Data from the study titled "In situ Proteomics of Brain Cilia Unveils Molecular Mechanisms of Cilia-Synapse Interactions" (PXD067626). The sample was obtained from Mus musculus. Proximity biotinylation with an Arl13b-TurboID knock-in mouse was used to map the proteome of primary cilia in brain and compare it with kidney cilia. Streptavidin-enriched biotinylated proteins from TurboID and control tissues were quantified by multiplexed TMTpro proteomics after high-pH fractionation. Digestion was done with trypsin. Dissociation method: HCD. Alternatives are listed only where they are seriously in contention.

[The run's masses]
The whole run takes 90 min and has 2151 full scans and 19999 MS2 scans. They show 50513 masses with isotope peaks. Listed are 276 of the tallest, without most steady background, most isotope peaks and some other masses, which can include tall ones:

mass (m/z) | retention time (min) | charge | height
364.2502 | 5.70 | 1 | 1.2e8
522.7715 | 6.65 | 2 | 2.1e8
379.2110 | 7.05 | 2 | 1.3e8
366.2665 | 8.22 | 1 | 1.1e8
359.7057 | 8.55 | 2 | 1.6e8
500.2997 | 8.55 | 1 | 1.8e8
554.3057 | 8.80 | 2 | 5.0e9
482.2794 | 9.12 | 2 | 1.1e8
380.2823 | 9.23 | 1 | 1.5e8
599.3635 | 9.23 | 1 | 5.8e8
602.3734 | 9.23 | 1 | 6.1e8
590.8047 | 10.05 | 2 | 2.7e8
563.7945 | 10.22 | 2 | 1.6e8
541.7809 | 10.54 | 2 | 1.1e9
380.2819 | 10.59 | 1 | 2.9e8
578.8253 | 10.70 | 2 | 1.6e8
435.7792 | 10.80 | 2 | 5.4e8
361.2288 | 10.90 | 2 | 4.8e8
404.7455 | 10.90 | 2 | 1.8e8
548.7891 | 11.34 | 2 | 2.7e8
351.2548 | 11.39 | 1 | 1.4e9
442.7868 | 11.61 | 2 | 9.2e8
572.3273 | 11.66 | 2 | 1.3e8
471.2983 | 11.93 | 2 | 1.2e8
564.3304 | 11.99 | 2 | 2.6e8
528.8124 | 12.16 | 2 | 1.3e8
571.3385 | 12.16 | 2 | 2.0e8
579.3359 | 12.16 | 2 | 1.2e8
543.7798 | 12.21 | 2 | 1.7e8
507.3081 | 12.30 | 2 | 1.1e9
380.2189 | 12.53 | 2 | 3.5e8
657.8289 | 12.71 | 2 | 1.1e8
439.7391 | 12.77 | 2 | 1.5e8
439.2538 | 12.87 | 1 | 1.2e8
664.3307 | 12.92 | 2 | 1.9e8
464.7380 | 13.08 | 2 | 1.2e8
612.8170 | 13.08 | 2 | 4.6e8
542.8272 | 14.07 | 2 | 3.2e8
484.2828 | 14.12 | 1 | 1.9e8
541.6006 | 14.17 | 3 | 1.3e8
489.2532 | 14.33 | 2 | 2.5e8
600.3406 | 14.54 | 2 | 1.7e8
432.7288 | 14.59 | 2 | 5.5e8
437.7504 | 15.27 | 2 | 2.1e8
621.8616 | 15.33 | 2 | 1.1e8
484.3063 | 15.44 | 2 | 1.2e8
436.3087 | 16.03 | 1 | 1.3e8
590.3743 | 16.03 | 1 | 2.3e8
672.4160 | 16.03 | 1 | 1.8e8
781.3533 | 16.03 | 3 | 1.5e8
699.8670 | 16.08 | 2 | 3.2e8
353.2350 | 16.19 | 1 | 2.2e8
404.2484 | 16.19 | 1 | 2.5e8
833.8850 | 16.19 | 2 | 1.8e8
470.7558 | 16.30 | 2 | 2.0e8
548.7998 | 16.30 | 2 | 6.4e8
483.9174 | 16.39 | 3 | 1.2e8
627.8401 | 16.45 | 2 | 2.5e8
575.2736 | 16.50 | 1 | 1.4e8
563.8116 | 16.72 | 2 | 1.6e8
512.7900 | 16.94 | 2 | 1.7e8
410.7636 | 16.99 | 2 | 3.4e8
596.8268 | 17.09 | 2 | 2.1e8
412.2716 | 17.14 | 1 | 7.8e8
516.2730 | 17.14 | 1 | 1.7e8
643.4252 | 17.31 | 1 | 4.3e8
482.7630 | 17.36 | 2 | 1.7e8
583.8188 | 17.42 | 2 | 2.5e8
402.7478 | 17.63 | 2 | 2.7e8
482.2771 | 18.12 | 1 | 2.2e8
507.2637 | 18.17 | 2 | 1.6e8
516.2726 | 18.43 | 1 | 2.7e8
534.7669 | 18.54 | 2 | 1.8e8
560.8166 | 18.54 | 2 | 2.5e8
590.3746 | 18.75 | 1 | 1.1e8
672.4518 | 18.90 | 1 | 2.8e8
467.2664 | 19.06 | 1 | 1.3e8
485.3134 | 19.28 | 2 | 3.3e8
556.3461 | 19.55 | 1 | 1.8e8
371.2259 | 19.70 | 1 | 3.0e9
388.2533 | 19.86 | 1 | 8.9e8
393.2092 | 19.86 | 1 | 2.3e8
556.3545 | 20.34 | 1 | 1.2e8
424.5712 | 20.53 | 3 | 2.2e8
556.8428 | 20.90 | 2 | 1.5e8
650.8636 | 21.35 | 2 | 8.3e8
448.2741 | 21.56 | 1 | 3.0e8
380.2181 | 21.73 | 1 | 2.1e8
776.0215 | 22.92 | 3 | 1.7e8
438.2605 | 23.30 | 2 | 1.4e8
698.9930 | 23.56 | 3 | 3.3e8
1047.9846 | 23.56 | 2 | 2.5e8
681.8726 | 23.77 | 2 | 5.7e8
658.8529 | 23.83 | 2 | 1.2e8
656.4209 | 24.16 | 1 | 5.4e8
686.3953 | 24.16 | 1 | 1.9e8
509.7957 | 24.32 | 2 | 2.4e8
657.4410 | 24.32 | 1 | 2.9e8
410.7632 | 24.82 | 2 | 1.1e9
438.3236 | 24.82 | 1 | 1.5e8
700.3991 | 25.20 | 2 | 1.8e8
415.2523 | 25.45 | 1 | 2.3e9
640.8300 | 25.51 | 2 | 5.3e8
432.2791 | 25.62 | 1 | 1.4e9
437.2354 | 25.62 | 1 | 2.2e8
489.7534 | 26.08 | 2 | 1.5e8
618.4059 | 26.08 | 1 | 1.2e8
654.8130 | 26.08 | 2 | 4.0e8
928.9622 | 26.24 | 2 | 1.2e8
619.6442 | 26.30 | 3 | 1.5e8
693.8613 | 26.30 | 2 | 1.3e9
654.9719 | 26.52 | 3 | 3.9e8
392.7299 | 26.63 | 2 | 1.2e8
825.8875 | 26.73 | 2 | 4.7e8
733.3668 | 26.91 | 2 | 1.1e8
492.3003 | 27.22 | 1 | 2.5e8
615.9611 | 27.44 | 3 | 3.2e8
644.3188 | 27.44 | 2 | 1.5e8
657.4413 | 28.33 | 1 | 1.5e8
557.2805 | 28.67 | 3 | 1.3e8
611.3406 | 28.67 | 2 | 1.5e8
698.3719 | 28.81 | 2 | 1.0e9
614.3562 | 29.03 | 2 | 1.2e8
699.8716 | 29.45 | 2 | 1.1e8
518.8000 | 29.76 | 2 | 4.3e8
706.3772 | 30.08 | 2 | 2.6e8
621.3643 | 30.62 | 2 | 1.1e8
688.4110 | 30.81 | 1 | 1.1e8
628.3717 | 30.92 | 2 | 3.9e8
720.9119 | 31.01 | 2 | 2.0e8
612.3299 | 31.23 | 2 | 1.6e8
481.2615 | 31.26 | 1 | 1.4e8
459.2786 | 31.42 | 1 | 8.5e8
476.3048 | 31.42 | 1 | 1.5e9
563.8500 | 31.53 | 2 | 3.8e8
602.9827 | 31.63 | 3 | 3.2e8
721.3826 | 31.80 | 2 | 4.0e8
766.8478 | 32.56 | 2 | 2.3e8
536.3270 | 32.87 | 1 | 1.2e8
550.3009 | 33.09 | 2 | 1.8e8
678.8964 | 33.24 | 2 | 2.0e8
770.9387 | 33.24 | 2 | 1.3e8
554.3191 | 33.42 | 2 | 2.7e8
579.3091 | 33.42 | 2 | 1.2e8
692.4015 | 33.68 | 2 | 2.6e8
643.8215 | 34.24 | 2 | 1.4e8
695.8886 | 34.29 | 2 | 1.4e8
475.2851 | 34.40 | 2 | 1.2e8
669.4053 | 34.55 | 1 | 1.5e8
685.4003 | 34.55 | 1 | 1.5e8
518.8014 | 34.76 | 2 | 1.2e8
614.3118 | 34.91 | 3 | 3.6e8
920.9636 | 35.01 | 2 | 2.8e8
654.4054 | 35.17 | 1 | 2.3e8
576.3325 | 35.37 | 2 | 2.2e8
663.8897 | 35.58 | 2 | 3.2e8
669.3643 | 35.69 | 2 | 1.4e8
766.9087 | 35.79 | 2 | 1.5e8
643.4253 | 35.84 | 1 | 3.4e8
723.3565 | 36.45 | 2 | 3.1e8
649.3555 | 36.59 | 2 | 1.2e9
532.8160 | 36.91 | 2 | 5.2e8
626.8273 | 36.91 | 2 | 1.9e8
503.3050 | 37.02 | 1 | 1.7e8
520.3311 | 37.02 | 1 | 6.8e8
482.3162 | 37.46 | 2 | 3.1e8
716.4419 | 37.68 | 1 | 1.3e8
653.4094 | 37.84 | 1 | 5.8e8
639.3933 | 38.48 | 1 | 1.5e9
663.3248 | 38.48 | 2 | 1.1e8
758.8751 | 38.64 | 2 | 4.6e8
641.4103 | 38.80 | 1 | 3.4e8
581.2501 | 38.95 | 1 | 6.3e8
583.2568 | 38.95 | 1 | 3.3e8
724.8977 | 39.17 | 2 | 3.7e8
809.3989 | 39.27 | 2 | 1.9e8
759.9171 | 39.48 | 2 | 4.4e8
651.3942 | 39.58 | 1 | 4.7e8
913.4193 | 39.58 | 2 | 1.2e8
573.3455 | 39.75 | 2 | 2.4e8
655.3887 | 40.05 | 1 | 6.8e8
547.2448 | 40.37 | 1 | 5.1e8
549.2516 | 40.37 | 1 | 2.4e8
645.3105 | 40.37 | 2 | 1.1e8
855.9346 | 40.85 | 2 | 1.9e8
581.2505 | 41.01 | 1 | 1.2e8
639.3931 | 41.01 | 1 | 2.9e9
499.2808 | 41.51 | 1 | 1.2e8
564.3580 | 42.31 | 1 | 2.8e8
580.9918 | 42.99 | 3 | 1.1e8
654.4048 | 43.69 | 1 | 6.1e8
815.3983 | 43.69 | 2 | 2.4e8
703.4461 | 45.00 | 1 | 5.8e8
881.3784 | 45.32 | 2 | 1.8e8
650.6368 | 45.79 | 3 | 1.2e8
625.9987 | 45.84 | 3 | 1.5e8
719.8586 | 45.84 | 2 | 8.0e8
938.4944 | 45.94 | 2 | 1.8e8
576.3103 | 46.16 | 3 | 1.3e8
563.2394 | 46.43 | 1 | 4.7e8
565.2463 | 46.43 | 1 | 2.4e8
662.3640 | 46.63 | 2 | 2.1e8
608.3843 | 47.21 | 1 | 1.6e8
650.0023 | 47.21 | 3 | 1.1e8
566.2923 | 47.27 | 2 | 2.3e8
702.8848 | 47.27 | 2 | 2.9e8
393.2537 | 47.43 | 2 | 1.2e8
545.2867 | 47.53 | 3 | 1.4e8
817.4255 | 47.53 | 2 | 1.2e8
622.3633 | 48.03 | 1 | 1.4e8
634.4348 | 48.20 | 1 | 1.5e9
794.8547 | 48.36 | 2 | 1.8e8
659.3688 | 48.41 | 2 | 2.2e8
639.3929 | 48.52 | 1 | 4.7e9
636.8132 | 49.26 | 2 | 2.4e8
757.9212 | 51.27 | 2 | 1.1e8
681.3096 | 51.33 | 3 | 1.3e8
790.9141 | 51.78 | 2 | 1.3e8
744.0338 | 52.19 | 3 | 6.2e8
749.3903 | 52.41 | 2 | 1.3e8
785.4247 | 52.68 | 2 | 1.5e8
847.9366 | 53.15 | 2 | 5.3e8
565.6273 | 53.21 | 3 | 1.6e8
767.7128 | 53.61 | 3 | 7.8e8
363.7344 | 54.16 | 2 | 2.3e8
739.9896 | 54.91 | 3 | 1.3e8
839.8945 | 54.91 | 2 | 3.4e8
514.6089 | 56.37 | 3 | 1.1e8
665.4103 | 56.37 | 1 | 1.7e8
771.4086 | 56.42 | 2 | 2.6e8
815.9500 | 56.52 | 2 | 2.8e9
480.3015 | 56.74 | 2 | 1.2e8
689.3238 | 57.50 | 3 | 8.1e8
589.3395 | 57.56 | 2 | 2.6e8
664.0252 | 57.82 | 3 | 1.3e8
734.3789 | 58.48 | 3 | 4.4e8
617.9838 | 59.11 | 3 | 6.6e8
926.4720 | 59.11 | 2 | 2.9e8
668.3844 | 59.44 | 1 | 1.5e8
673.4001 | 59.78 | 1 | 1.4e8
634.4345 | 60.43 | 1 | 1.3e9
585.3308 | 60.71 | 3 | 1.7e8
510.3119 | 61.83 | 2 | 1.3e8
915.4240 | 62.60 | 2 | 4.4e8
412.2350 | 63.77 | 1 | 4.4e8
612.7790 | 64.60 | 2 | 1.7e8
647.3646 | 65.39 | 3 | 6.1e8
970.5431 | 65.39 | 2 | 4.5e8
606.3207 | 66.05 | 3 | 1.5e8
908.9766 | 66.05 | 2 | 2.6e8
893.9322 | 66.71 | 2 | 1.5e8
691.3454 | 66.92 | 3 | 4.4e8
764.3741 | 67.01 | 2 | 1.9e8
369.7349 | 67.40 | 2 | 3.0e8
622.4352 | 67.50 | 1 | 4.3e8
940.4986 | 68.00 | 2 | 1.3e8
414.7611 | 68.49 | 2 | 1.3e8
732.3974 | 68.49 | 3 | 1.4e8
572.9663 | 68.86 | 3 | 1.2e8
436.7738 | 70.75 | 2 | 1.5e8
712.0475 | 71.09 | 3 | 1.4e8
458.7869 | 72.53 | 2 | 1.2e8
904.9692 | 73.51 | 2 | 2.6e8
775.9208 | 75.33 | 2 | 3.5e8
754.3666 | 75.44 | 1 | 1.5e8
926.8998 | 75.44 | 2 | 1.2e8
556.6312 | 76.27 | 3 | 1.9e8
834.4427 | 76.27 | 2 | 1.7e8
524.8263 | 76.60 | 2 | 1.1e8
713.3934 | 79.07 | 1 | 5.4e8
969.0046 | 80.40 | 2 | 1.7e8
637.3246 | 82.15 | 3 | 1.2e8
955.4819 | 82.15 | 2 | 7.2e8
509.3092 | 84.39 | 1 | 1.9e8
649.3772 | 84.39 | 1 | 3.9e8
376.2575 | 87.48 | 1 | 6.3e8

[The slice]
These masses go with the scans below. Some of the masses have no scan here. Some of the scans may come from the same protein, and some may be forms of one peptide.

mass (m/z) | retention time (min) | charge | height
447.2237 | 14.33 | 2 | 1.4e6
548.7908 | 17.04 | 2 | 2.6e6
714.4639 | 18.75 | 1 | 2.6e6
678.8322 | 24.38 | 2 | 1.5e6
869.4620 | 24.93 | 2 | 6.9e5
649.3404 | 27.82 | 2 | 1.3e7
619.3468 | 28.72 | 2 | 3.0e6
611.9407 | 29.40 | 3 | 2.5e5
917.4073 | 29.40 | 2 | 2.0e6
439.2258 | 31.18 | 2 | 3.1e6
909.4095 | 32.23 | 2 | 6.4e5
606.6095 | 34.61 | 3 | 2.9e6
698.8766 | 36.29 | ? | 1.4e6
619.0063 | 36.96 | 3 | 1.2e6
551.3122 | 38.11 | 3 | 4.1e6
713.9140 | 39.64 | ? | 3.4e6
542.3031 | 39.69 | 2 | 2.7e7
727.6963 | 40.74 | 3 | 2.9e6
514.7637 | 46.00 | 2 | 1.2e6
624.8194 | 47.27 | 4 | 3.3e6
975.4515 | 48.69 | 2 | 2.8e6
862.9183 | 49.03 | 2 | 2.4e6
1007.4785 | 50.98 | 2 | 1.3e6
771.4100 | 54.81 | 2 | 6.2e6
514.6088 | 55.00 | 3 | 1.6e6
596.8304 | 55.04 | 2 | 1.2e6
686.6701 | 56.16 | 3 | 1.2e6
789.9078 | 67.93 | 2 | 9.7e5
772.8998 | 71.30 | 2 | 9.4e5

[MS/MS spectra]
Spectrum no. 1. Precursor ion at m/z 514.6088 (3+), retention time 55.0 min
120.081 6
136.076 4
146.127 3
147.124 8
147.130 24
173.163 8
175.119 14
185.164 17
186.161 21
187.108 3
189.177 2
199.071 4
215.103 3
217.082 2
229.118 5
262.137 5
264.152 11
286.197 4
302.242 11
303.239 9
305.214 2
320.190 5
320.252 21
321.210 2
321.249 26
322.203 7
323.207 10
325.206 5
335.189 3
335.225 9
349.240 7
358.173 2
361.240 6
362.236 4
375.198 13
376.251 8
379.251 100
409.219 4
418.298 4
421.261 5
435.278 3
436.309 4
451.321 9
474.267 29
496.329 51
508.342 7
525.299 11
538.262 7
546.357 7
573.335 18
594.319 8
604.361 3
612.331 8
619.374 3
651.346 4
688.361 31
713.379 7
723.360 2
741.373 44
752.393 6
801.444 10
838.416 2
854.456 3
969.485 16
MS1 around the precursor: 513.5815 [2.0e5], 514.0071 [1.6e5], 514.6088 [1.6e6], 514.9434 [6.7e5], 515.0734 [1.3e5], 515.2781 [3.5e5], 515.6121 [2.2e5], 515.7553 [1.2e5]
Interpretation: (+304.21)-GYSELDVVAER
Estimated probability: 0.99
Protein: Spermatogenesis-associated protein 2 (Spata2, Q8K004)
Ions assigned: 136.076 = Imm-Y; 175.119 = y1; 305.214 = cleaved tag; 358.173 = y3-NH3; 362.236 = b1; 375.198 = y3; 474.267 = y4; 525.299 = b2; 573.335 = y5; 594.319 = b3-H2O; 612.331 = b3; 688.361 = y6; 713.379 = a4; 723.360 = b4-H2O; 741.373 = b4; 801.444 = y7; 854.456 = b5; 969.485 = b6

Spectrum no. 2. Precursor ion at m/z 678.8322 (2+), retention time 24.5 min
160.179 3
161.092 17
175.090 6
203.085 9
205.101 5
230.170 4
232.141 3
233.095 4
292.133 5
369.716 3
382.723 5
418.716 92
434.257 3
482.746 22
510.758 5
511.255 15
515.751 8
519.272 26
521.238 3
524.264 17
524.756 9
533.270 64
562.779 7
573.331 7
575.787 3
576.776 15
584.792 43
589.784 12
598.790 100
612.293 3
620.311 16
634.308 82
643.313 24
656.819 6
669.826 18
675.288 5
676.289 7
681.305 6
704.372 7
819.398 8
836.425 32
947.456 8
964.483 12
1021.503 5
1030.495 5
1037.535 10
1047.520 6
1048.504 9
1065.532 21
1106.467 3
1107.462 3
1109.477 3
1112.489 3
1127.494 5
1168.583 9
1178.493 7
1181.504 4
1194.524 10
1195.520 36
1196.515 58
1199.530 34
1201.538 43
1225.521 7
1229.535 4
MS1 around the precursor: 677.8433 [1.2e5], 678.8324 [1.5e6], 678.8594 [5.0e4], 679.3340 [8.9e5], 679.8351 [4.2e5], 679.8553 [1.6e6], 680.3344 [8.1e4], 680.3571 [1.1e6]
Interpretation: (+304.21)-REMDQTMAA
Estimated probability: 0.98
Protein: UMP-CMP kinase (Cmpk1, Q9DBP5)
Ions assigned: 161.092 = y2; 175.090 = internal MA-CO; 203.085 = internal MA; 205.101 = internal TM-CO; 233.095 = internal TM; 292.133 = y3; 418.716 = b4++; 482.746 = b5++; 521.238 = y5; 524.264 = b6-H2O++; 524.756 = b6-NH3++; 533.270 = b6++; 573.331 = b2-NH3; 589.784 = b7-H2O++; 598.790 = b7++; 634.308 = b8++; 669.826 = p-H2O++; 704.372 = b3-NH3; 819.398 = b4-NH3; 836.425 = b4; 947.456 = b5-NH3; 964.483 = b5; 1037.535 = a6; 1047.520 = b6-H2O; 1048.504 = b6-NH3; 1065.532 = b6

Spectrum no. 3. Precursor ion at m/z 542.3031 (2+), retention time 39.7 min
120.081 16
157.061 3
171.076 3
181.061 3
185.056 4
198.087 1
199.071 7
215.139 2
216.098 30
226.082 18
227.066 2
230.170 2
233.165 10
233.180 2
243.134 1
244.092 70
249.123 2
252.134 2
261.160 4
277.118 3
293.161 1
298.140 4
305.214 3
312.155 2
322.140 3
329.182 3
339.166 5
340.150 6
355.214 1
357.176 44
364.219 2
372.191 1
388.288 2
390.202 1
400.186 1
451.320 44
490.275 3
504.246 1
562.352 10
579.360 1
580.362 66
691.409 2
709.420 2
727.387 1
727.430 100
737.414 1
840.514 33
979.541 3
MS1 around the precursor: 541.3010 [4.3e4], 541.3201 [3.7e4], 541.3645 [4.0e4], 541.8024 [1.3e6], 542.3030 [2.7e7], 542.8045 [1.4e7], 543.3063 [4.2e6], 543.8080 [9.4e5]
Interpretation: AGDLFEK(+304.21)
Estimated probability: 0.95
Protein: Intraflagellar transport protein 172 homolog (Ift172, Q6VH22)
Ions assigned: 120.081 = Imm-F; 216.098 = a3; 226.082 = b3-H2O; 233.165 = internal LF-CO; 244.092 = b3; 249.123 = internal FE-CO; 261.160 = internal LF; 277.118 = internal FE; 305.214 = cleaved tag; 329.182 = a4; 339.166 = b4-H2O; 357.176 = b4; 372.191 = internal LFE-H2O; 390.202 = internal LFE; 451.320 = y1; 504.246 = b5; 562.352 = y2-H2O; 580.362 = y2; 709.420 = y3-H2O; 727.430 = y3; 840.514 = y4

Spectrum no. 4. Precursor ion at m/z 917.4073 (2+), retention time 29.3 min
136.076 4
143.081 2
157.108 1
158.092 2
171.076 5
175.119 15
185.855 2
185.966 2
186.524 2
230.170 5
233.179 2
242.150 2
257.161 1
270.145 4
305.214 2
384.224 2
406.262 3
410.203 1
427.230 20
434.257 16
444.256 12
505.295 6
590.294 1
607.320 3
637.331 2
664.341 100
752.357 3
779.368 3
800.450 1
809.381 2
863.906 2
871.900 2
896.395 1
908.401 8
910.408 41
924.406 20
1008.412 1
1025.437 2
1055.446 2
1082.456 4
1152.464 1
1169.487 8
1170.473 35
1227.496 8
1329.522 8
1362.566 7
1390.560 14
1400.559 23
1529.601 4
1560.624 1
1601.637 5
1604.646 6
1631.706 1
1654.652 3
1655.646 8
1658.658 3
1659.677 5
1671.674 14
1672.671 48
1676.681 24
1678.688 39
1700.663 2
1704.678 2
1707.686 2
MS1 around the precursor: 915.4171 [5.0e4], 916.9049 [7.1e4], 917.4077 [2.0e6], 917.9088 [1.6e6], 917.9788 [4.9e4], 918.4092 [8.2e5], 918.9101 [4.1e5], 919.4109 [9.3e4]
Interpretation: (+304.21)-EAC(+57.02)SGDMDGYP(+15.99)GVR
Estimated probability: 0.99
Protein: Brevican core protein (Bcan, Q61361)
Ions assigned: 136.076 = Imm-Y; 143.081 = internal P(+15.99)G-CO; 157.108 = y1-H2O; 158.092 = y1-NH3; 171.076 = internal P(+15.99)G; 175.119 = y1; 257.161 = y2-NH3; 270.145 = internal P(+15.99)GV; 305.214 = cleaved tag; 406.262 = a1; 427.230 = y4-NH3; 434.257 = b1; 444.256 = y4; 505.295 = b2; 590.294 = y5-NH3; 607.320 = y5; 637.331 = a3; 664.341 = y6; 752.357 = b4; 779.368 = y7; 809.381 = b5; 908.401 = p-H2O++; 910.408 = y8; 924.406 = b6; 1008.412 = y9-NH3; 1025.437 = y9; 1055.446 = b7; 1082.456 = y10; 1152.464 = b8-H2O; 1169.487 = y11; 1170.473 = b8; 1227.496 = b9; 1329.522 = y12; 1362.566 = a10; 1390.560 = b10; 1400.559 = y13; 1560.624 = b12

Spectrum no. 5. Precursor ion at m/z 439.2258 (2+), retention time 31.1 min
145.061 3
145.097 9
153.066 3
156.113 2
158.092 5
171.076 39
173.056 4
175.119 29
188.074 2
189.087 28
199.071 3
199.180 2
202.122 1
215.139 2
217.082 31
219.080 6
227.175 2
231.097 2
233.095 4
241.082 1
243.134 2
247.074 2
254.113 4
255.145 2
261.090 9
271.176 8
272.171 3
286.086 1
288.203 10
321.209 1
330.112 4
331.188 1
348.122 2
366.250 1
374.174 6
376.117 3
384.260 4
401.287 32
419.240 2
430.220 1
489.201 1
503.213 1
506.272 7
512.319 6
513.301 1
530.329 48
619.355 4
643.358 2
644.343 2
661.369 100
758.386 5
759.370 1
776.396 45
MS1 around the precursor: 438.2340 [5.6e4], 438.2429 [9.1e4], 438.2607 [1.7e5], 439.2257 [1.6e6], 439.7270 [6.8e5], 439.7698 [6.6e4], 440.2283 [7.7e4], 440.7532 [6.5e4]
Interpretation: TDMELLR
Estimated probability: 0.99
Protein: Somatotropin (Gh1, P06880) (or a close relative)
Ions assigned: 158.092 = y1-NH3; 175.119 = y1; 189.087 = a2; 199.071 = b2-H2O; 199.180 = internal LL-CO; 215.139 = internal EL-CO; 217.082 = b2; 219.080 = internal DM-CO; 227.175 = internal LL; 233.095 = internal ME-CO; 243.134 = internal EL; 247.074 = internal DM; 261.090 = internal ME; 271.176 = y2-NH3; 288.203 = y2; 330.112 = b3-H2O; 331.188 = y5++; 348.122 = b3; 374.174 = internal MEL; 376.117 = internal DME; 384.260 = y3-NH3; 401.287 = y3; 430.220 = p-H2O++; 489.201 = internal DMEL; 512.319 = y4-H2O; 513.301 = y4-NH3; 530.329 = y4; 643.358 = y5-H2O; 644.343 = y5-NH3; 661.369 = y5; 758.386 = y6-H2O; 759.370 = y6-NH3; 776.396 = y6

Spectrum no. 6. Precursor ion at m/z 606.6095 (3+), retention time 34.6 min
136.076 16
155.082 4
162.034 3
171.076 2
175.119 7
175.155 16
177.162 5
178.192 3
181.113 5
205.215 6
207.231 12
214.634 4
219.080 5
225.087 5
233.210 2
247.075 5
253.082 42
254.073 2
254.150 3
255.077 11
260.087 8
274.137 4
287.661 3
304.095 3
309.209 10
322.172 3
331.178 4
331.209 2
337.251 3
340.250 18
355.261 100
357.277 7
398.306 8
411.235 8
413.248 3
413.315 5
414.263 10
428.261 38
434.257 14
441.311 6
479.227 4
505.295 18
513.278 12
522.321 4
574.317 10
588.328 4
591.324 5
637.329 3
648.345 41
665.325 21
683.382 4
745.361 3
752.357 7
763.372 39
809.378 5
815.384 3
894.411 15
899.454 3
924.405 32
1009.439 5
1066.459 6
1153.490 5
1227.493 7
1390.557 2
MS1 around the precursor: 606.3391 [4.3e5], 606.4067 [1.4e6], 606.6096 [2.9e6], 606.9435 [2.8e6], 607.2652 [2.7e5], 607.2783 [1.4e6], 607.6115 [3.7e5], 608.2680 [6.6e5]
Against scan 4, this peptide measures about 15.99 Da lighter. Recurring here: scan 4's b1, b2, b4, b5, b6, b9, b10 and y1. Moved by the same mass: that scan's y4 to 428.261, y5 to 591.324, y6 to 648.345, y7 to 763.372, y8 to 894.411.
Interpretation: (+304.21)-EAC(+57.02)SGDMDGYPGVR
Estimated probability: 0.99
Protein: Brevican core protein (Bcan, Q61361)
Ions assigned: 136.076 = Imm-Y; 155.082 = internal PG; 175.119 = y1; 214.634 = y4++; 219.080 = internal DM-CO; 247.075 = internal DM; 254.150 = internal PGV; 260.087 = internal SGD; 304.095 = internal GDM; 331.209 = y3; 411.235 = y4-NH3; 428.261 = y4; 434.257 = b1; 505.295 = b2; 591.324 = y5; 637.329 = a3; 648.345 = y6; 665.325 = b3; 745.361 = y7-H2O; 752.357 = b4; 763.372 = y7; 809.378 = b5; 894.411 = y8; 924.405 = b6; 1009.439 = y9; 1066.459 = y10; 1153.490 = y11; 1227.493 = b9; 1390.557 = b10

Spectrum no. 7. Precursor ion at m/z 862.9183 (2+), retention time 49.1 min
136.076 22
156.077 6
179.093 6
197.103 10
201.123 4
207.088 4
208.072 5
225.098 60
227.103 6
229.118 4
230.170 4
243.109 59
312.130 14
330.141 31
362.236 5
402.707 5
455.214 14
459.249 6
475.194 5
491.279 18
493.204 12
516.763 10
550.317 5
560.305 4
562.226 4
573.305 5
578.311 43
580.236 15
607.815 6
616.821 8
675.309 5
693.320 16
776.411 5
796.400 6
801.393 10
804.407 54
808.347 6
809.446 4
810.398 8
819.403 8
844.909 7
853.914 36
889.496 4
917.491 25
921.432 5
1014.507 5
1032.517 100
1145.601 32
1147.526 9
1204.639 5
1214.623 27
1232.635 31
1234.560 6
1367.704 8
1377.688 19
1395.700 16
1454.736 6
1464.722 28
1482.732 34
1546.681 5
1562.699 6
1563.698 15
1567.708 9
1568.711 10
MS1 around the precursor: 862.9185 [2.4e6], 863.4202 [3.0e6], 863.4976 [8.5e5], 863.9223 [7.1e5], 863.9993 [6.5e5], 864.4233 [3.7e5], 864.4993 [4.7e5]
Interpretation: (+304.21)-GESPELDLSYSHS
Estimated probability: 0.99
Protein: Myelin-associated glycoprotein (Mag, P20917)
Ions assigned: 136.076 = Imm-Y; 201.123 = internal LS; 225.098 = y2-H2O; 227.103 = internal PE; 229.118 = internal LD; 243.109 = y2; 312.130 = y3-H2O; 330.141 = y3; 362.236 = b1; 455.214 = internal PELD; 475.194 = y4-H2O; 491.279 = b2; 493.204 = y4; 550.317 = a3; 560.305 = b3-H2O; 562.226 = y5-H2O; 578.311 = b3; 580.236 = y5; 675.309 = y6-H2O; 693.320 = y6; 776.411 = a5; 801.393 = b12-H2O++; 804.407 = b5; 808.347 = y7; 810.398 = b12++; 853.914 = p-H2O++; 889.496 = a6; 917.491 = b6; 921.432 = y8; 1014.507 = b7-H2O; 1032.517 = b7; 1145.601 = b8; 1147.526 = y10; 1204.639 = a9; 1214.623 = b9-H2O; 1232.635 = b9; 1234.560 = y11; 1367.704 = a10; 1377.688 = b10-H2O; 1395.700 = b10; 1454.736 = a11; 1464.722 = b11-H2O; 1482.732 = b11

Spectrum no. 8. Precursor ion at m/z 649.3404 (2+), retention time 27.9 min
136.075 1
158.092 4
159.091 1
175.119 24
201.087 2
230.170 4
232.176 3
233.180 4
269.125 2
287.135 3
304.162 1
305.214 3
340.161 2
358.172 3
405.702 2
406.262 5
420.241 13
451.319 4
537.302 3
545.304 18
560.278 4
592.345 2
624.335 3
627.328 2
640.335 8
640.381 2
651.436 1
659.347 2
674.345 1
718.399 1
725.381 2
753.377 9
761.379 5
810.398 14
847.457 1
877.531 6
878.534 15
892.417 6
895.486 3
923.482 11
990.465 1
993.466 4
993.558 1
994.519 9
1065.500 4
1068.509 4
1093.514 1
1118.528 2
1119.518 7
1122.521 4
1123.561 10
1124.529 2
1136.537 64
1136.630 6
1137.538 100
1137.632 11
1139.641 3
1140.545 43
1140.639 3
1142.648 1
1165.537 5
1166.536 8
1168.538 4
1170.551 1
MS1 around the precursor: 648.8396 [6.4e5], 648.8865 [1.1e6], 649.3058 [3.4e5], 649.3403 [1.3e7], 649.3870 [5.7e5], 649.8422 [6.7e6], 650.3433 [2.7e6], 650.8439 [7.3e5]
Interpretation: (+304.21)-TMSEGLAER
Estimated probability: 0.99
Protein: Valine--tRNA ligase, mitochondrial (Vars2, Q3U2A8)
Ions assigned: 158.092 = y1-NH3; 175.119 = y1; 287.135 = y2-NH3; 304.162 = y2; 305.214 = cleaved tag; 358.172 = y3-NH3; 406.262 = b1; 537.302 = b2; 545.304 = y5; 624.335 = b3; 640.335 = p-H2O++; 674.345 = y6; 725.381 = a4; 753.377 = b4; 761.379 = y7; 810.398 = b5; 892.417 = y8; 895.486 = a6; 923.482 = b6; 994.519 = b7; 1123.561 = b8

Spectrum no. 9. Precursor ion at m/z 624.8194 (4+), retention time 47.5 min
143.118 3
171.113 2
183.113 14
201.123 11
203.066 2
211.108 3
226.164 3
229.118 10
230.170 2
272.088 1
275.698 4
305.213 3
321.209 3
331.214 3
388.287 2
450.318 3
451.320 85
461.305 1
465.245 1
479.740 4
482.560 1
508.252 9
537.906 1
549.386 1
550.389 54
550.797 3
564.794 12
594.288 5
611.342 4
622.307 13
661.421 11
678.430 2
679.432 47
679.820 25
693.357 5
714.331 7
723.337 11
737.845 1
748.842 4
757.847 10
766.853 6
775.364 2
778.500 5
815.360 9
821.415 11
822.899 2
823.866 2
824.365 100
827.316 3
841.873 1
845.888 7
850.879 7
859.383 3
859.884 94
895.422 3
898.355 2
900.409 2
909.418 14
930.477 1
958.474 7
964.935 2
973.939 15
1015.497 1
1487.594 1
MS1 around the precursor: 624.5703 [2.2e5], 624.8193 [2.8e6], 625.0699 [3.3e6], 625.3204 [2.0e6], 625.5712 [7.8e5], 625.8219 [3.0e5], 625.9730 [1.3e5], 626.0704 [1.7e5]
Interpretation: (+304.21)-C(+57.02)EVQHGIDDSSDAVEVK(+304.21)
Estimated probability: 0.99
Protein: Brevican core protein (Bcan, Q61361)
Ions assigned: 143.118 = internal GI-CO; 171.113 = internal GI; 201.123 = internal EV-CO; 203.066 = internal DS; 211.108 = internal EV-H2O; 226.164 = y1++; 229.118 = internal EV; 275.698 = y2++; 305.213 = cleaved tag; 331.214 = y3-H2O++; 451.320 = y1; 465.245 = b1; 479.740 = b5++; 508.252 = b6++; 550.389 = y2; 564.794 = b7++; 594.288 = b2; 622.307 = b8++; 661.421 = y3-H2O; 679.432 = y3; 679.820 = b9++; 693.357 = b3; 714.331 = b10-H2O++; 723.337 = b10++; 757.847 = b11-H2O++; 766.853 = b11++; 778.500 = y4; 815.360 = b12-H2O++; 821.415 = b4; 824.365 = b12++; 850.879 = b13-H2O++; 859.884 = b13++; 900.409 = b14-H2O++; 909.418 = b14++; 930.477 = a5; 958.474 = b5; 964.935 = b15-H2O++; 973.939 = b15++; 1015.497 = b6

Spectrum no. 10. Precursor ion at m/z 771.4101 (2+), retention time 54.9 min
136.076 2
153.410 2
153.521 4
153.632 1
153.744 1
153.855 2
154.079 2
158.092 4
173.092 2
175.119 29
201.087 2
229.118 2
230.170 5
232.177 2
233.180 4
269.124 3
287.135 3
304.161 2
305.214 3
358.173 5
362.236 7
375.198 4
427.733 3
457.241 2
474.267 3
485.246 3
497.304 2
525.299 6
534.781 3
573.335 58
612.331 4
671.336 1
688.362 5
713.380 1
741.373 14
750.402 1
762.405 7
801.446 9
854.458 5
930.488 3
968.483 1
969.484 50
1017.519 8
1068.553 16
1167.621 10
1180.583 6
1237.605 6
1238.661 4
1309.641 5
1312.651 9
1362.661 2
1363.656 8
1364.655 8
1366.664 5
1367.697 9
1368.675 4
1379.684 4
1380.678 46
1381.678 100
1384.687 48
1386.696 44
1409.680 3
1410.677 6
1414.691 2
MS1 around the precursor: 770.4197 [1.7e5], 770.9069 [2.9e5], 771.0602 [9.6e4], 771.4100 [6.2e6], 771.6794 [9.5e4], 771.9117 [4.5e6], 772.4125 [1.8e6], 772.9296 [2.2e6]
The same neutral mass as scan 1, at another charge and at about the same time. Shared peaks include scan 1's b5, b6, y1, y3, y4, y5, y6 and y7.
Interpretation: (+304.21)-GYSELDVVAER
Estimated probability: 0.99
Protein: Spermatogenesis-associated protein 2 (Spata2, Q8K004)
Ions assigned: 136.076 = Imm-Y; 158.092 = y1-NH3; 173.092 = internal AE-CO; 175.119 = y1; 201.087 = internal AE; 229.118 = internal LD; 287.135 = y2-NH3; 304.161 = y2; 305.214 = cleaved tag; 358.173 = y3-NH3; 362.236 = b1; 375.198 = y3; 457.241 = y4-NH3; 474.267 = y4; 497.304 = a2; 525.299 = b2; 573.335 = y5; 612.331 = b3; 671.336 = y6-NH3; 688.362 = y6; 713.380 = a4; 741.373 = b4; 762.405 = p-H2O++; 801.446 = y7; 854.458 = b5; 930.488 = y8; 969.484 = b6; 1017.519 = y9; 1068.553 = b7; 1167.621 = b8; 1180.583 = y10; 1238.661 = b9; 1367.697 = b10

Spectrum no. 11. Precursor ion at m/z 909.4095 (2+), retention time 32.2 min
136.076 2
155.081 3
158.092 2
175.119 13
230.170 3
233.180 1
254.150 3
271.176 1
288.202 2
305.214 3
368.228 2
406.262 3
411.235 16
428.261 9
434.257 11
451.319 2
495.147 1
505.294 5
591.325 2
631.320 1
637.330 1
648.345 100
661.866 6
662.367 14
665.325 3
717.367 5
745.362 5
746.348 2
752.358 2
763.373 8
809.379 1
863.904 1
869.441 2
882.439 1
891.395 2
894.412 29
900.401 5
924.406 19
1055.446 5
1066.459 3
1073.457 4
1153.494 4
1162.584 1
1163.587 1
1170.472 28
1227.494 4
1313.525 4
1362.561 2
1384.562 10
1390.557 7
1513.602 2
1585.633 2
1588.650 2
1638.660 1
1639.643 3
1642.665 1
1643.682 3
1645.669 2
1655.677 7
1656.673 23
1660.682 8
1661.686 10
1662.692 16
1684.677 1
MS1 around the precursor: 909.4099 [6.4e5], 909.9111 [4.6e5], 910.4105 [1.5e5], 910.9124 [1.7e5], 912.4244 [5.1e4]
The same neutral mass as scan 6, in a different charge state, but 2 min earlier. Shared peaks include scan 6's y1, y4, y5, y6, y7, y8, y10 and y11.
Interpretation: (+304.21)-EAC(+57.02)SGDMDGYPGVR
Estimated probability: 0.99
Protein: Brevican core protein (Bcan, Q61361)
Ions assigned: 136.076 = Imm-Y; 155.081 = internal PG; 158.092 = y1-NH3; 175.119 = y1; 254.150 = internal PGV; 305.214 = cleaved tag; 406.262 = a1; 411.235 = y4-NH3; 428.261 = y4; 434.257 = b1; 505.294 = b2; 591.325 = y5; 631.320 = y6-NH3; 637.330 = a3; 648.345 = y6; 665.325 = b3; 745.362 = y7-H2O; 746.348 = y7-NH3; 752.358 = b4; 763.373 = y7; 809.379 = b5; 894.412 = y8; 900.401 = p-H2O++; 924.406 = b6; 1055.446 = b7; 1066.459 = y10; 1153.494 = y11; 1170.472 = b8; 1227.494 = b9; 1313.525 = y12; 1362.561 = a10; 1384.562 = y13; 1390.557 = b10

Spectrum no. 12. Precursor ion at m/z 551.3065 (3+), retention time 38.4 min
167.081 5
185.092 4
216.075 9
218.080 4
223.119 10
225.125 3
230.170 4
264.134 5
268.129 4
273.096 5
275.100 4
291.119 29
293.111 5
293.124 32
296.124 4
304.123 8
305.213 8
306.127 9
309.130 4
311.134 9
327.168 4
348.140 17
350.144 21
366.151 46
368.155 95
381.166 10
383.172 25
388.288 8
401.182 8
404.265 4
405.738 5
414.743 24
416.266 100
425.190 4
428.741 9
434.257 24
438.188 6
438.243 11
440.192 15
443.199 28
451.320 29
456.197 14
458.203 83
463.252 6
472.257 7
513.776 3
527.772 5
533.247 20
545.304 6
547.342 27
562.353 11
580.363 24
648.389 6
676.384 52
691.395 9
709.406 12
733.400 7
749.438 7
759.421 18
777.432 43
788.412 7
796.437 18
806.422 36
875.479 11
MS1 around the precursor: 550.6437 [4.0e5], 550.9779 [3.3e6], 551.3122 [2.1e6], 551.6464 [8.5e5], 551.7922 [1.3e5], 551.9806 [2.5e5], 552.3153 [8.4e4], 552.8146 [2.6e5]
Interpretation: unassigned

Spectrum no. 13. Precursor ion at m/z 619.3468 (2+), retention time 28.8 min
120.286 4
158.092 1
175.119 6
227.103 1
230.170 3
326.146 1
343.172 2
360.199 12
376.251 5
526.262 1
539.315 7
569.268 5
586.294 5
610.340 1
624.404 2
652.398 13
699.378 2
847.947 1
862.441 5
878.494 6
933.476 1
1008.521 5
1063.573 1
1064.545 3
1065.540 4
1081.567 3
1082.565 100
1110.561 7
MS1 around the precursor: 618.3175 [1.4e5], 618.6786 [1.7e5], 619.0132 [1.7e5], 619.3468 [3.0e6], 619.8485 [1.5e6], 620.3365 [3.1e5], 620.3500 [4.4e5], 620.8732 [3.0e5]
Interpretation: (+304.21)-AYIPEGQR
Estimated probability: 0.99
Protein: Somatotropin (Gh1, P06880)
Ions assigned: 158.092 = y1-NH3; 175.119 = y1; 343.172 = y3-NH3; 360.199 = y3; 376.251 = b1; 539.315 = b2; 569.268 = y5-NH3; 586.294 = y5; 610.340 = p-H2O++; 624.404 = a3; 652.398 = b3; 699.378 = y6; 862.441 = y7; 878.494 = b5; 1063.573 = b7

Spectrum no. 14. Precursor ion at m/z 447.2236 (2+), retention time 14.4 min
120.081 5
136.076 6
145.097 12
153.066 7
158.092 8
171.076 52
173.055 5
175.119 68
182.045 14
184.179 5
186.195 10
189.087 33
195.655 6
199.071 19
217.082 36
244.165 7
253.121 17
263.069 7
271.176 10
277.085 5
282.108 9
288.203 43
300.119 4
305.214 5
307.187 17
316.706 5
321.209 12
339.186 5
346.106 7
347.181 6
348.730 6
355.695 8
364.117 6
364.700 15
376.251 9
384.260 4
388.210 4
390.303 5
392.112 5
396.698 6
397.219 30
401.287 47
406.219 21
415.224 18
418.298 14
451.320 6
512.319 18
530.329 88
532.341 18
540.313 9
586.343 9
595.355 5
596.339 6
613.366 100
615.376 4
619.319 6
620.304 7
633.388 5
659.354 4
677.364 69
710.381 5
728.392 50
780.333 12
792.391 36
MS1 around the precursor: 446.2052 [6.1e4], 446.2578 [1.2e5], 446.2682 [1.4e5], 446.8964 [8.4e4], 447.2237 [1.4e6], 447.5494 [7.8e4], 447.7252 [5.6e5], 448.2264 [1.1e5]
Compared with scan 5, the neutral mass is about 16.00 Da heavier. The peaks in common include scan 5's b2, y1, y2, y3 and y4. Moved by the same mass, divided by the ion's charge: scan 5's b3 to 364.117, y5 to 677.364, y5++ to 339.186, y6 to 792.391.
Interpretation: TDM(+15.99)ELLR
Estimated probability: 0.99
Protein: Somatotropin (Gh1, P06880) (or a close relative)
Ions assigned: 158.092 = y1-NH3; 175.119 = y1; 189.087 = a2; 199.071 = b2-H2O; 217.082 = b2; 263.069 = internal DM(+15.99); 271.176 = y2-NH3; 277.085 = internal M(+15.99)E; 288.203 = y2; 300.119 = b3-CH4SO; 307.187 = y5-CH4SO++; 339.186 = y5++; 346.106 = b3-H2O; 364.117 = b3; 364.700 = y6-CH4SO++; 384.260 = y3-NH3; 392.112 = internal DM(+15.99)E; 396.698 = y6++; 401.287 = y3; 415.224 = p-CH4SO++; 512.319 = y4-H2O; 530.329 = y4; 613.366 = y5-CH4SO; 659.354 = y5-H2O; 677.364 = y5; 728.392 = y6-CH4SO; 792.391 = y6

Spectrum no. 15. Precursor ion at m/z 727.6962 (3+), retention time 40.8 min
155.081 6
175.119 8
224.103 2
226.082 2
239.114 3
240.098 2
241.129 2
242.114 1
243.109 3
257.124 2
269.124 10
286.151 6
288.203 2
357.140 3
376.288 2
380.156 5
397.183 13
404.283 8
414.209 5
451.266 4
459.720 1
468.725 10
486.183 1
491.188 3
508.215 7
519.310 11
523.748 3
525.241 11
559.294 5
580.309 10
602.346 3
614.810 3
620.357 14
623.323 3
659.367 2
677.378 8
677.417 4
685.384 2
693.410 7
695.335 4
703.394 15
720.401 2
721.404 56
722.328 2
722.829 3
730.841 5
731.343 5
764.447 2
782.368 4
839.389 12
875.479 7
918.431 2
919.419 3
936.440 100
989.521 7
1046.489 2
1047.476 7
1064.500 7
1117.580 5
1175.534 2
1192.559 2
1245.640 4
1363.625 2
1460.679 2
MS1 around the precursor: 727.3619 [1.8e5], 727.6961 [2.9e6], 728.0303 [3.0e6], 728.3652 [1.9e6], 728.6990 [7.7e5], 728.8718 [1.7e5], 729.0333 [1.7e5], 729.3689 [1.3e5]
Interpretation: (+304.21)-VDTTPGNQQPGSDEYLR
Estimated probability: 0.99
Protein: Spermatogenesis-associated protein 2 (Spata2, Q8K004)
Ions assigned: 155.081 = internal PG; 175.119 = y1; 224.103 = internal PGS-H2O; 242.114 = internal PGS; 243.109 = internal NQ; 257.124 = internal QQ; 269.124 = internal PGN; 288.203 = y2; 357.140 = internal PGSD; 376.288 = a1; 397.183 = internal PGNQ; 404.283 = b1; 451.266 = y3; 459.720 = y8-H2O++; 468.725 = y8++; 486.183 = internal PGSDE; 519.310 = b2; 523.748 = y9-H2O++; 525.241 = internal PGNQQ; 580.309 = y4; 602.346 = b3-H2O; 620.357 = b3; 693.410 = a4; 695.335 = y5; 703.394 = b4-H2O; 721.404 = b4; 722.328 = y13-NH3++; 722.829 = y13-NH3++ isotope; 730.841 = y13++; 731.343 = y13++ isotope; 782.368 = y6; 839.389 = y7; 875.479 = b6; 918.431 = y8-H2O; 919.419 = y8-NH3; 936.440 = y8; 989.521 = b7; 1046.489 = y9-H2O; 1047.476 = y9-NH3; 1064.500 = y9; 1117.580 = b8; 1175.534 = y10-NH3; 1192.559 = y10; 1245.640 = b9; 1363.625 = y12; 1460.679 = y13

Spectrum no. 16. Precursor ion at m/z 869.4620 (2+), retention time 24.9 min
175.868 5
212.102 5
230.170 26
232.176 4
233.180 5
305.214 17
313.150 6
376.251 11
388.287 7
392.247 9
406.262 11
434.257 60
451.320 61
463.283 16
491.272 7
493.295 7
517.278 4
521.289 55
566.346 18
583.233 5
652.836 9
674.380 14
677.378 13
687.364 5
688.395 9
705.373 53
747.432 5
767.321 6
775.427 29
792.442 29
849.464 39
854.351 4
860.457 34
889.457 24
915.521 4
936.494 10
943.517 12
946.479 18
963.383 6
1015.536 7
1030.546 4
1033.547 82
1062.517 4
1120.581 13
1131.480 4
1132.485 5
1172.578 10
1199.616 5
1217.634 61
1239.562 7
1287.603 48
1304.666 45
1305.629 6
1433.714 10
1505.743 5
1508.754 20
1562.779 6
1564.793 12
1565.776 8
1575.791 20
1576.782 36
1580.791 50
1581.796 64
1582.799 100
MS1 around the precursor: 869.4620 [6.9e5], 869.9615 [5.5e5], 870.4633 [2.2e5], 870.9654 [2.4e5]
Interpretation: (+304.21)-ESPSPSGPEDK(+304.21)
Estimated probability: 0.99
Protein: MAP7 domain containing 1 (Map7d1, A8Y5P4)
Ions assigned: 305.214 = cleaved tag; 406.262 = a1; 434.257 = b1; 451.320 = y1; 493.295 = a2; 517.278 = y7++; 521.289 = b2; 566.346 = y2; 583.233 = internal PSGPED; 652.836 = y10++; 677.378 = y3-H2O; 687.364 = b4-H2O; 705.373 = b4; 792.442 = y4; 849.464 = y5; 860.457 = p-H2O++; 889.457 = b6; 936.494 = y6; 946.479 = b7; 1015.536 = y7-H2O; 1033.547 = y7; 1120.581 = y8; 1172.578 = b9; 1199.616 = y9-H2O; 1217.634 = y9; 1287.603 = b10; 1304.666 = y10

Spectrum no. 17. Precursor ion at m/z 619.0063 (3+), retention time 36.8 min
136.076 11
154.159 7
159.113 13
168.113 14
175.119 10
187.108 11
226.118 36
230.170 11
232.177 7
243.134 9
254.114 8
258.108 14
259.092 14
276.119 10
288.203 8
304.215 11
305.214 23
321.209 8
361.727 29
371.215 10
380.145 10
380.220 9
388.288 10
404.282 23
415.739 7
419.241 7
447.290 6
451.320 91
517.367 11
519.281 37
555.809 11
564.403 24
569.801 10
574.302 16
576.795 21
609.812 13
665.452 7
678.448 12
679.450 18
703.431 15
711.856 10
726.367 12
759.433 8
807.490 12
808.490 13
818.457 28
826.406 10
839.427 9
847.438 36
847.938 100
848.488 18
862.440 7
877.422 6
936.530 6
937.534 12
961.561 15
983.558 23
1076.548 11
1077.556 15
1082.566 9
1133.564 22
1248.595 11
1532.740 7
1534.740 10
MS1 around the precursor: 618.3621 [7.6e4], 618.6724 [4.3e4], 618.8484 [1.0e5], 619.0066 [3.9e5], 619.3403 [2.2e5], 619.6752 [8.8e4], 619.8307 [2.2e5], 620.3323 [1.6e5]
Interpretation: (+304.21)-VIGEN(+0.98)AEDDRK(+304.21)
Estimated probability: 0.99
Protein: Valine--tRNA ligase, mitochondrial (Vars2, Q3U2A8)
Ions assigned: 304.215 = y2++; 305.214 = cleaved tag; 361.727 = y3++; 404.282 = b1; 419.241 = y4++; 451.320 = y1; 517.367 = b2; 519.281 = y6++; 576.795 = y7++; 703.431 = b4; 726.367 = y10++; 818.457 = b5; 1133.564 = b8; 1248.595 = b9

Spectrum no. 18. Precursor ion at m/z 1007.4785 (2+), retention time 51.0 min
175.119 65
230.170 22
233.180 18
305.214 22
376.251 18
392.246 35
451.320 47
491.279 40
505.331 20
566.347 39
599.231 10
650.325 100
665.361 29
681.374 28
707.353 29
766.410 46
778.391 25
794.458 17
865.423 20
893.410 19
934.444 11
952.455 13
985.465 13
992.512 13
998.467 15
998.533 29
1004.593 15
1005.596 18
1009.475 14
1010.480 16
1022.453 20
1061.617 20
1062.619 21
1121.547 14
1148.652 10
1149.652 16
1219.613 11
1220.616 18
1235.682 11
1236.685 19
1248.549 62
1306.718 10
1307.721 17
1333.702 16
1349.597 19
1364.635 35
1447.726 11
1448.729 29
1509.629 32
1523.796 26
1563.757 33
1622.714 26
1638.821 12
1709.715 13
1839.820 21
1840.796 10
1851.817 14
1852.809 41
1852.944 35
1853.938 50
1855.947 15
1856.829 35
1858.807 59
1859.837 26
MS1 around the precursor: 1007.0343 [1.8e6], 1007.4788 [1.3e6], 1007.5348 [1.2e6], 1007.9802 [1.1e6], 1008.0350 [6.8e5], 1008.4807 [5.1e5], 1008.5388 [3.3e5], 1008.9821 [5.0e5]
Interpretation: (+304.21)-SIC(+57.02)TPEEQDFVNDR
Estimated probability: 0.99
Protein: Brevican core protein (Bcan, Q61361)
Ions assigned: 175.119 = y1; 305.214 = cleaved tag; 392.246 = b1; 505.331 = b2; 599.231 = internal PEEQD; 650.325 = y5; 665.361 = b3; 766.410 = b4; 893.410 = y7; 992.512 = b6; 998.467 = p-H2O++; 1022.453 = y8; 1121.547 = b7; 1248.549 = y10; 1349.597 = y11; 1364.635 = b9; 1509.629 = y12; 1622.714 = y13

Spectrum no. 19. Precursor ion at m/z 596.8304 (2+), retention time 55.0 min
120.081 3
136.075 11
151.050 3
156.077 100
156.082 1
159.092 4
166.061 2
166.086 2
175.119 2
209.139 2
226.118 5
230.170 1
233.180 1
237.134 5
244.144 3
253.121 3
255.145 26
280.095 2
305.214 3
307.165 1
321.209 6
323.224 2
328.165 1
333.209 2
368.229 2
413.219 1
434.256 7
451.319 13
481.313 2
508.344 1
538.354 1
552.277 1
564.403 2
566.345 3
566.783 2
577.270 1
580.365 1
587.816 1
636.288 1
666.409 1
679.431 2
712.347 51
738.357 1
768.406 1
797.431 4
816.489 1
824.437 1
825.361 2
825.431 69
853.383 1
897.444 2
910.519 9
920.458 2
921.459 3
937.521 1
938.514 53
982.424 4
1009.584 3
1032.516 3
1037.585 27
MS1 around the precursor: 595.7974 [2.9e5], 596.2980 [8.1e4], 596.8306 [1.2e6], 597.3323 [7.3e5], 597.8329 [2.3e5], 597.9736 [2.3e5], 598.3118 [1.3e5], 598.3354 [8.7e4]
Interpretation: (+304.21)-EYDLIVH
Estimated probability: 0.95
Protein: Vacuolar protein sorting-associated protein 26A (Vps26a, P40336)
Ions assigned: 136.075 = Imm-Y; 156.077 = y1; 237.134 = y2-H2O; 255.145 = y2; 305.214 = cleaved tag; 368.229 = y3; 434.256 = b1; 481.313 = y4; 712.347 = b3; 797.431 = a4; 825.431 = b4; 910.519 = a5; 938.514 = b5; 1009.584 = a6; 1037.585 = b6

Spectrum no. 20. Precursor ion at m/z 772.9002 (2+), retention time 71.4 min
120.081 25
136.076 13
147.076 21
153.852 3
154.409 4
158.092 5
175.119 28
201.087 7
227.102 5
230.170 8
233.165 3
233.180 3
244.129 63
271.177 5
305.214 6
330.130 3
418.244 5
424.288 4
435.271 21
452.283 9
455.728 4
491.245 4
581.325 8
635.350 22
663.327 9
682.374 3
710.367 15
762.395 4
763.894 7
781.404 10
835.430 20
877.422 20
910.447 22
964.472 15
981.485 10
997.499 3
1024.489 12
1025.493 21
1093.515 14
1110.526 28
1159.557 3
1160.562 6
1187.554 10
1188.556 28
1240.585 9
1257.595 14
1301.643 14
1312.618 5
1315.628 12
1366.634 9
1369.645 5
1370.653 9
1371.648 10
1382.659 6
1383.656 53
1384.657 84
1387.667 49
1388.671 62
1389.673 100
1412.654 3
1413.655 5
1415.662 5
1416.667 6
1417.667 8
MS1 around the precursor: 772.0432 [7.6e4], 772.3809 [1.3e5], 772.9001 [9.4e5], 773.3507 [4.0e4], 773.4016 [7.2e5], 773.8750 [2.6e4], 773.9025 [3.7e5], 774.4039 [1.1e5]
Interpretation: (+304.21)-FEEAEAEFIR
Estimated probability: 0.99
Protein: Intraflagellar transport protein 172 homolog (Ift172, Q6VH22)
Ions assigned: 120.081 = Imm-F; 158.092 = y1-NH3; 175.119 = y1; 271.177 = y2-NH3; 305.214 = cleaved tag; 330.130 = internal EEA; 418.244 = y3-NH3; 424.288 = a1; 435.271 = y3; 452.283 = b1; 581.325 = b2; 635.350 = y5; 682.374 = a3; 710.367 = b3; 763.894 = p-H2O++; 781.404 = b4; 835.430 = y7; 910.447 = b5; 964.472 = y8; 981.485 = b6; 1093.515 = y9; 1110.526 = b7; 1257.595 = b8

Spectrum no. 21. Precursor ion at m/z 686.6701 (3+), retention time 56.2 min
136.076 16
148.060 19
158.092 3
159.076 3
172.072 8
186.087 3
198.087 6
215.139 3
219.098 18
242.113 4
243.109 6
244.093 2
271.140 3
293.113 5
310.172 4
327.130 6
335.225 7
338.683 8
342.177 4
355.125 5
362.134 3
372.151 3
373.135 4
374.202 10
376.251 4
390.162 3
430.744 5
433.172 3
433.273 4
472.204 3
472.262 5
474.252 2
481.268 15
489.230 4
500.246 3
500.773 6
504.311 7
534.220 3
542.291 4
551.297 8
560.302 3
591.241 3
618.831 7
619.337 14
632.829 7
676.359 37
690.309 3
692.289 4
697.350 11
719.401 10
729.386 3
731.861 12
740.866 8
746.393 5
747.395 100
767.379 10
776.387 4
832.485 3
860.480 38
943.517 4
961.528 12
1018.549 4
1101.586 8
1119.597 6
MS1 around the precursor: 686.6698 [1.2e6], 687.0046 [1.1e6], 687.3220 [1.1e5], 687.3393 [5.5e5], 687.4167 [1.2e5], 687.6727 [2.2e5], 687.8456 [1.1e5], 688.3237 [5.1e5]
Interpretation: unidentified

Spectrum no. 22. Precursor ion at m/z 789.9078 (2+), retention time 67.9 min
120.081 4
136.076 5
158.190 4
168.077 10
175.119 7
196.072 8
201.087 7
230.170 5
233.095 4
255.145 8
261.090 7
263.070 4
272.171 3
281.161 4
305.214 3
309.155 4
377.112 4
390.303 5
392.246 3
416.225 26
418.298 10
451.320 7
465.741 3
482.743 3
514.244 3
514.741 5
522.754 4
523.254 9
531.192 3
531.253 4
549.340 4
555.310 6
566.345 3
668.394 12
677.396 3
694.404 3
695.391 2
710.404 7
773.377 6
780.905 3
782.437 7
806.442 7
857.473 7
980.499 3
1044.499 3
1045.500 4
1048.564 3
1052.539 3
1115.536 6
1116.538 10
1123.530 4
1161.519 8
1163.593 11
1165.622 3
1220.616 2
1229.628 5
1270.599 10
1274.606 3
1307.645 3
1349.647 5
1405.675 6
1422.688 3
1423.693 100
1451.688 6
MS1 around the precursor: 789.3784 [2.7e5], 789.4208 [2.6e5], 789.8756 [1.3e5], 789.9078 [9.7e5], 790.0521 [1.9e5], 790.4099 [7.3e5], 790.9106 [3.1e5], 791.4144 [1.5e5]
Interpretation: (+304.21)-LMQELEDGSPR
Estimated probability: 0.99
Protein: Somatotropin (Gh1, P06880)
Ions assigned: 175.119 = y1; 255.145 = y2-NH3; 272.171 = y2; 305.214 = cleaved tag; 390.303 = a1; 416.225 = y4; 418.298 = b1; 531.253 = y5; 549.340 = b2; 677.396 = b3; 773.377 = y7; 780.905 = p-H2O++; 806.442 = b4; 1048.564 = b6; 1161.519 = y10; 1163.593 = b7; 1220.616 = b8; 1307.645 = b9

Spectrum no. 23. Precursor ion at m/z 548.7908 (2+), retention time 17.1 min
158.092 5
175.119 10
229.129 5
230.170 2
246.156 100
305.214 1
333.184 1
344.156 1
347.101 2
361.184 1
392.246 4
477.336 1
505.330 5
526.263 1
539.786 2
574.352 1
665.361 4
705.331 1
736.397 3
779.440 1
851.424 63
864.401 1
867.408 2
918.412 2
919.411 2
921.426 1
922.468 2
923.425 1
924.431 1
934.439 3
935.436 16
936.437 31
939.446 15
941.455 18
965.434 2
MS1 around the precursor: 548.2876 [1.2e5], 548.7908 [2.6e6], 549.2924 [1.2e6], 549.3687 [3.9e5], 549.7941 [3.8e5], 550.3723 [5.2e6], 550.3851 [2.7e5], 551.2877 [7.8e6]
Interpretation: (+304.21)-SLC(+57.02)ADAR
Estimated probability: 0.99
Protein: Myelin proteolipid protein (Plp1, P60202)
Ions assigned: 158.092 = y1-NH3; 175.119 = y1; 229.129 = y2-NH3; 246.156 = y2; 305.214 = cleaved tag; 344.156 = y3-NH3; 347.101 = internal C(+57.02)AD; 361.184 = y3; 392.246 = b1; 477.336 = a2; 505.330 = b2; 539.786 = p-H2O++; 665.361 = b3; 705.331 = y6; 736.397 = b4; 851.424 = b5; 922.468 = b6

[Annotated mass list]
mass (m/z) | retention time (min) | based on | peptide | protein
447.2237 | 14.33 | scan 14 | TDM(+15.99)ELLR | Gh1 (or a close relative)
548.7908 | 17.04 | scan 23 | (+304.21)-SLC(+57.02)ADAR | Plp1
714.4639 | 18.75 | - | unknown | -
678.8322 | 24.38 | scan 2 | (+304.21)-REMDQTMAA | Cmpk1
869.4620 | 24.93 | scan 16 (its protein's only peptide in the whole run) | (+304.21)-ESPSPSGPEDK(+304.21) | Map7d1 (rests on one peptide)
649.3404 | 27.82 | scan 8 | (+304.21)-TMSEGLAER | Vars2
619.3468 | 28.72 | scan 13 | (+304.21)-AYIPEGQR | Gh1
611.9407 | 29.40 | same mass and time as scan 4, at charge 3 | (+304.21)-EAC(+57.02)SGDMDGYP(+15.99)GVR | Bcan
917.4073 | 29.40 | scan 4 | (+304.21)-EAC(+57.02)SGDMDGYP(+15.99)GVR | Bcan
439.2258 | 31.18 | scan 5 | TDMELLR | Gh1 (or a close relative)
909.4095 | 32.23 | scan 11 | (+304.21)-EAC(+57.02)SGDMDGYPGVR | Bcan
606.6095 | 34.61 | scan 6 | (+304.21)-EAC(+57.02)SGDMDGYPGVR | Bcan
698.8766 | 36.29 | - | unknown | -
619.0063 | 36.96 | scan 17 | (+304.21)-VIGEN(+0.98)AEDDRK(+304.21) | Vars2
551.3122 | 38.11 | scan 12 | unknown | -
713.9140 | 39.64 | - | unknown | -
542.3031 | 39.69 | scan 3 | AGDLFEK(+304.21) | Ift172
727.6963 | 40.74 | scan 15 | (+304.21)-VDTTPGNQQPGSDEYLR | Spata2
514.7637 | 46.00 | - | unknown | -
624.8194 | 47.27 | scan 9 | (+304.21)-C(+57.02)EVQHGIDDSSDAVEVK(+304.21) | Bcan
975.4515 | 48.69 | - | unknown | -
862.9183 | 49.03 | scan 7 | (+304.21)-GESPELDLSYSHS | Mag
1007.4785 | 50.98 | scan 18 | (+304.21)-SIC(+57.02)TPEEQDFVNDR | Bcan
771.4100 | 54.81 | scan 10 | (+304.21)-GYSELDVVAER | Spata2
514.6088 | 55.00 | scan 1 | (+304.21)-GYSELDVVAER | Spata2
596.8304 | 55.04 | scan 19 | (+304.21)-EYDLIVH | Vps26a
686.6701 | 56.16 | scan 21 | unknown | -
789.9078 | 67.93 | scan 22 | (+304.21)-LMQELEDGSPR | Gh1
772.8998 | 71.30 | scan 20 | (+304.21)-FEEAEAEFIR | Ift172

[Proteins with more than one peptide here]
- Scans 1, 10 and 15: 2 peptides of Spermatogenesis-associated protein 2 (Spata2, Q8K004). These scans cover residues 21-37 and 181-191 of its 515 residues.
- Scans 3 and 20: 2 peptides of Intraflagellar transport protein 172 homolog (Ift172, Q6VH22). These scans cover residues 815-821 and 1158-1167 of its 1749 residues.
- Scans 4, 6, 9, 11 and 18: 3 peptides of Brevican core protein (Bcan, Q61361). These scans cover residues 136-152, 221-234 and 701-714 of its 883 residues.
- Scans 5, 13, 14 and 22: 3 peptides of Somatotropin (Gh1, P06880). These scans cover residues 60-67, 96-102 and 148-158 of its 216 residues. 1 of the peptides could also come from a close relative.
- Scans 8 and 17: 2 peptides of Valine--tRNA ligase, mitochondrial (Vars2, Q3U2A8). These scans cover residues 538-548 and 1018-1026 of its 1060 residues.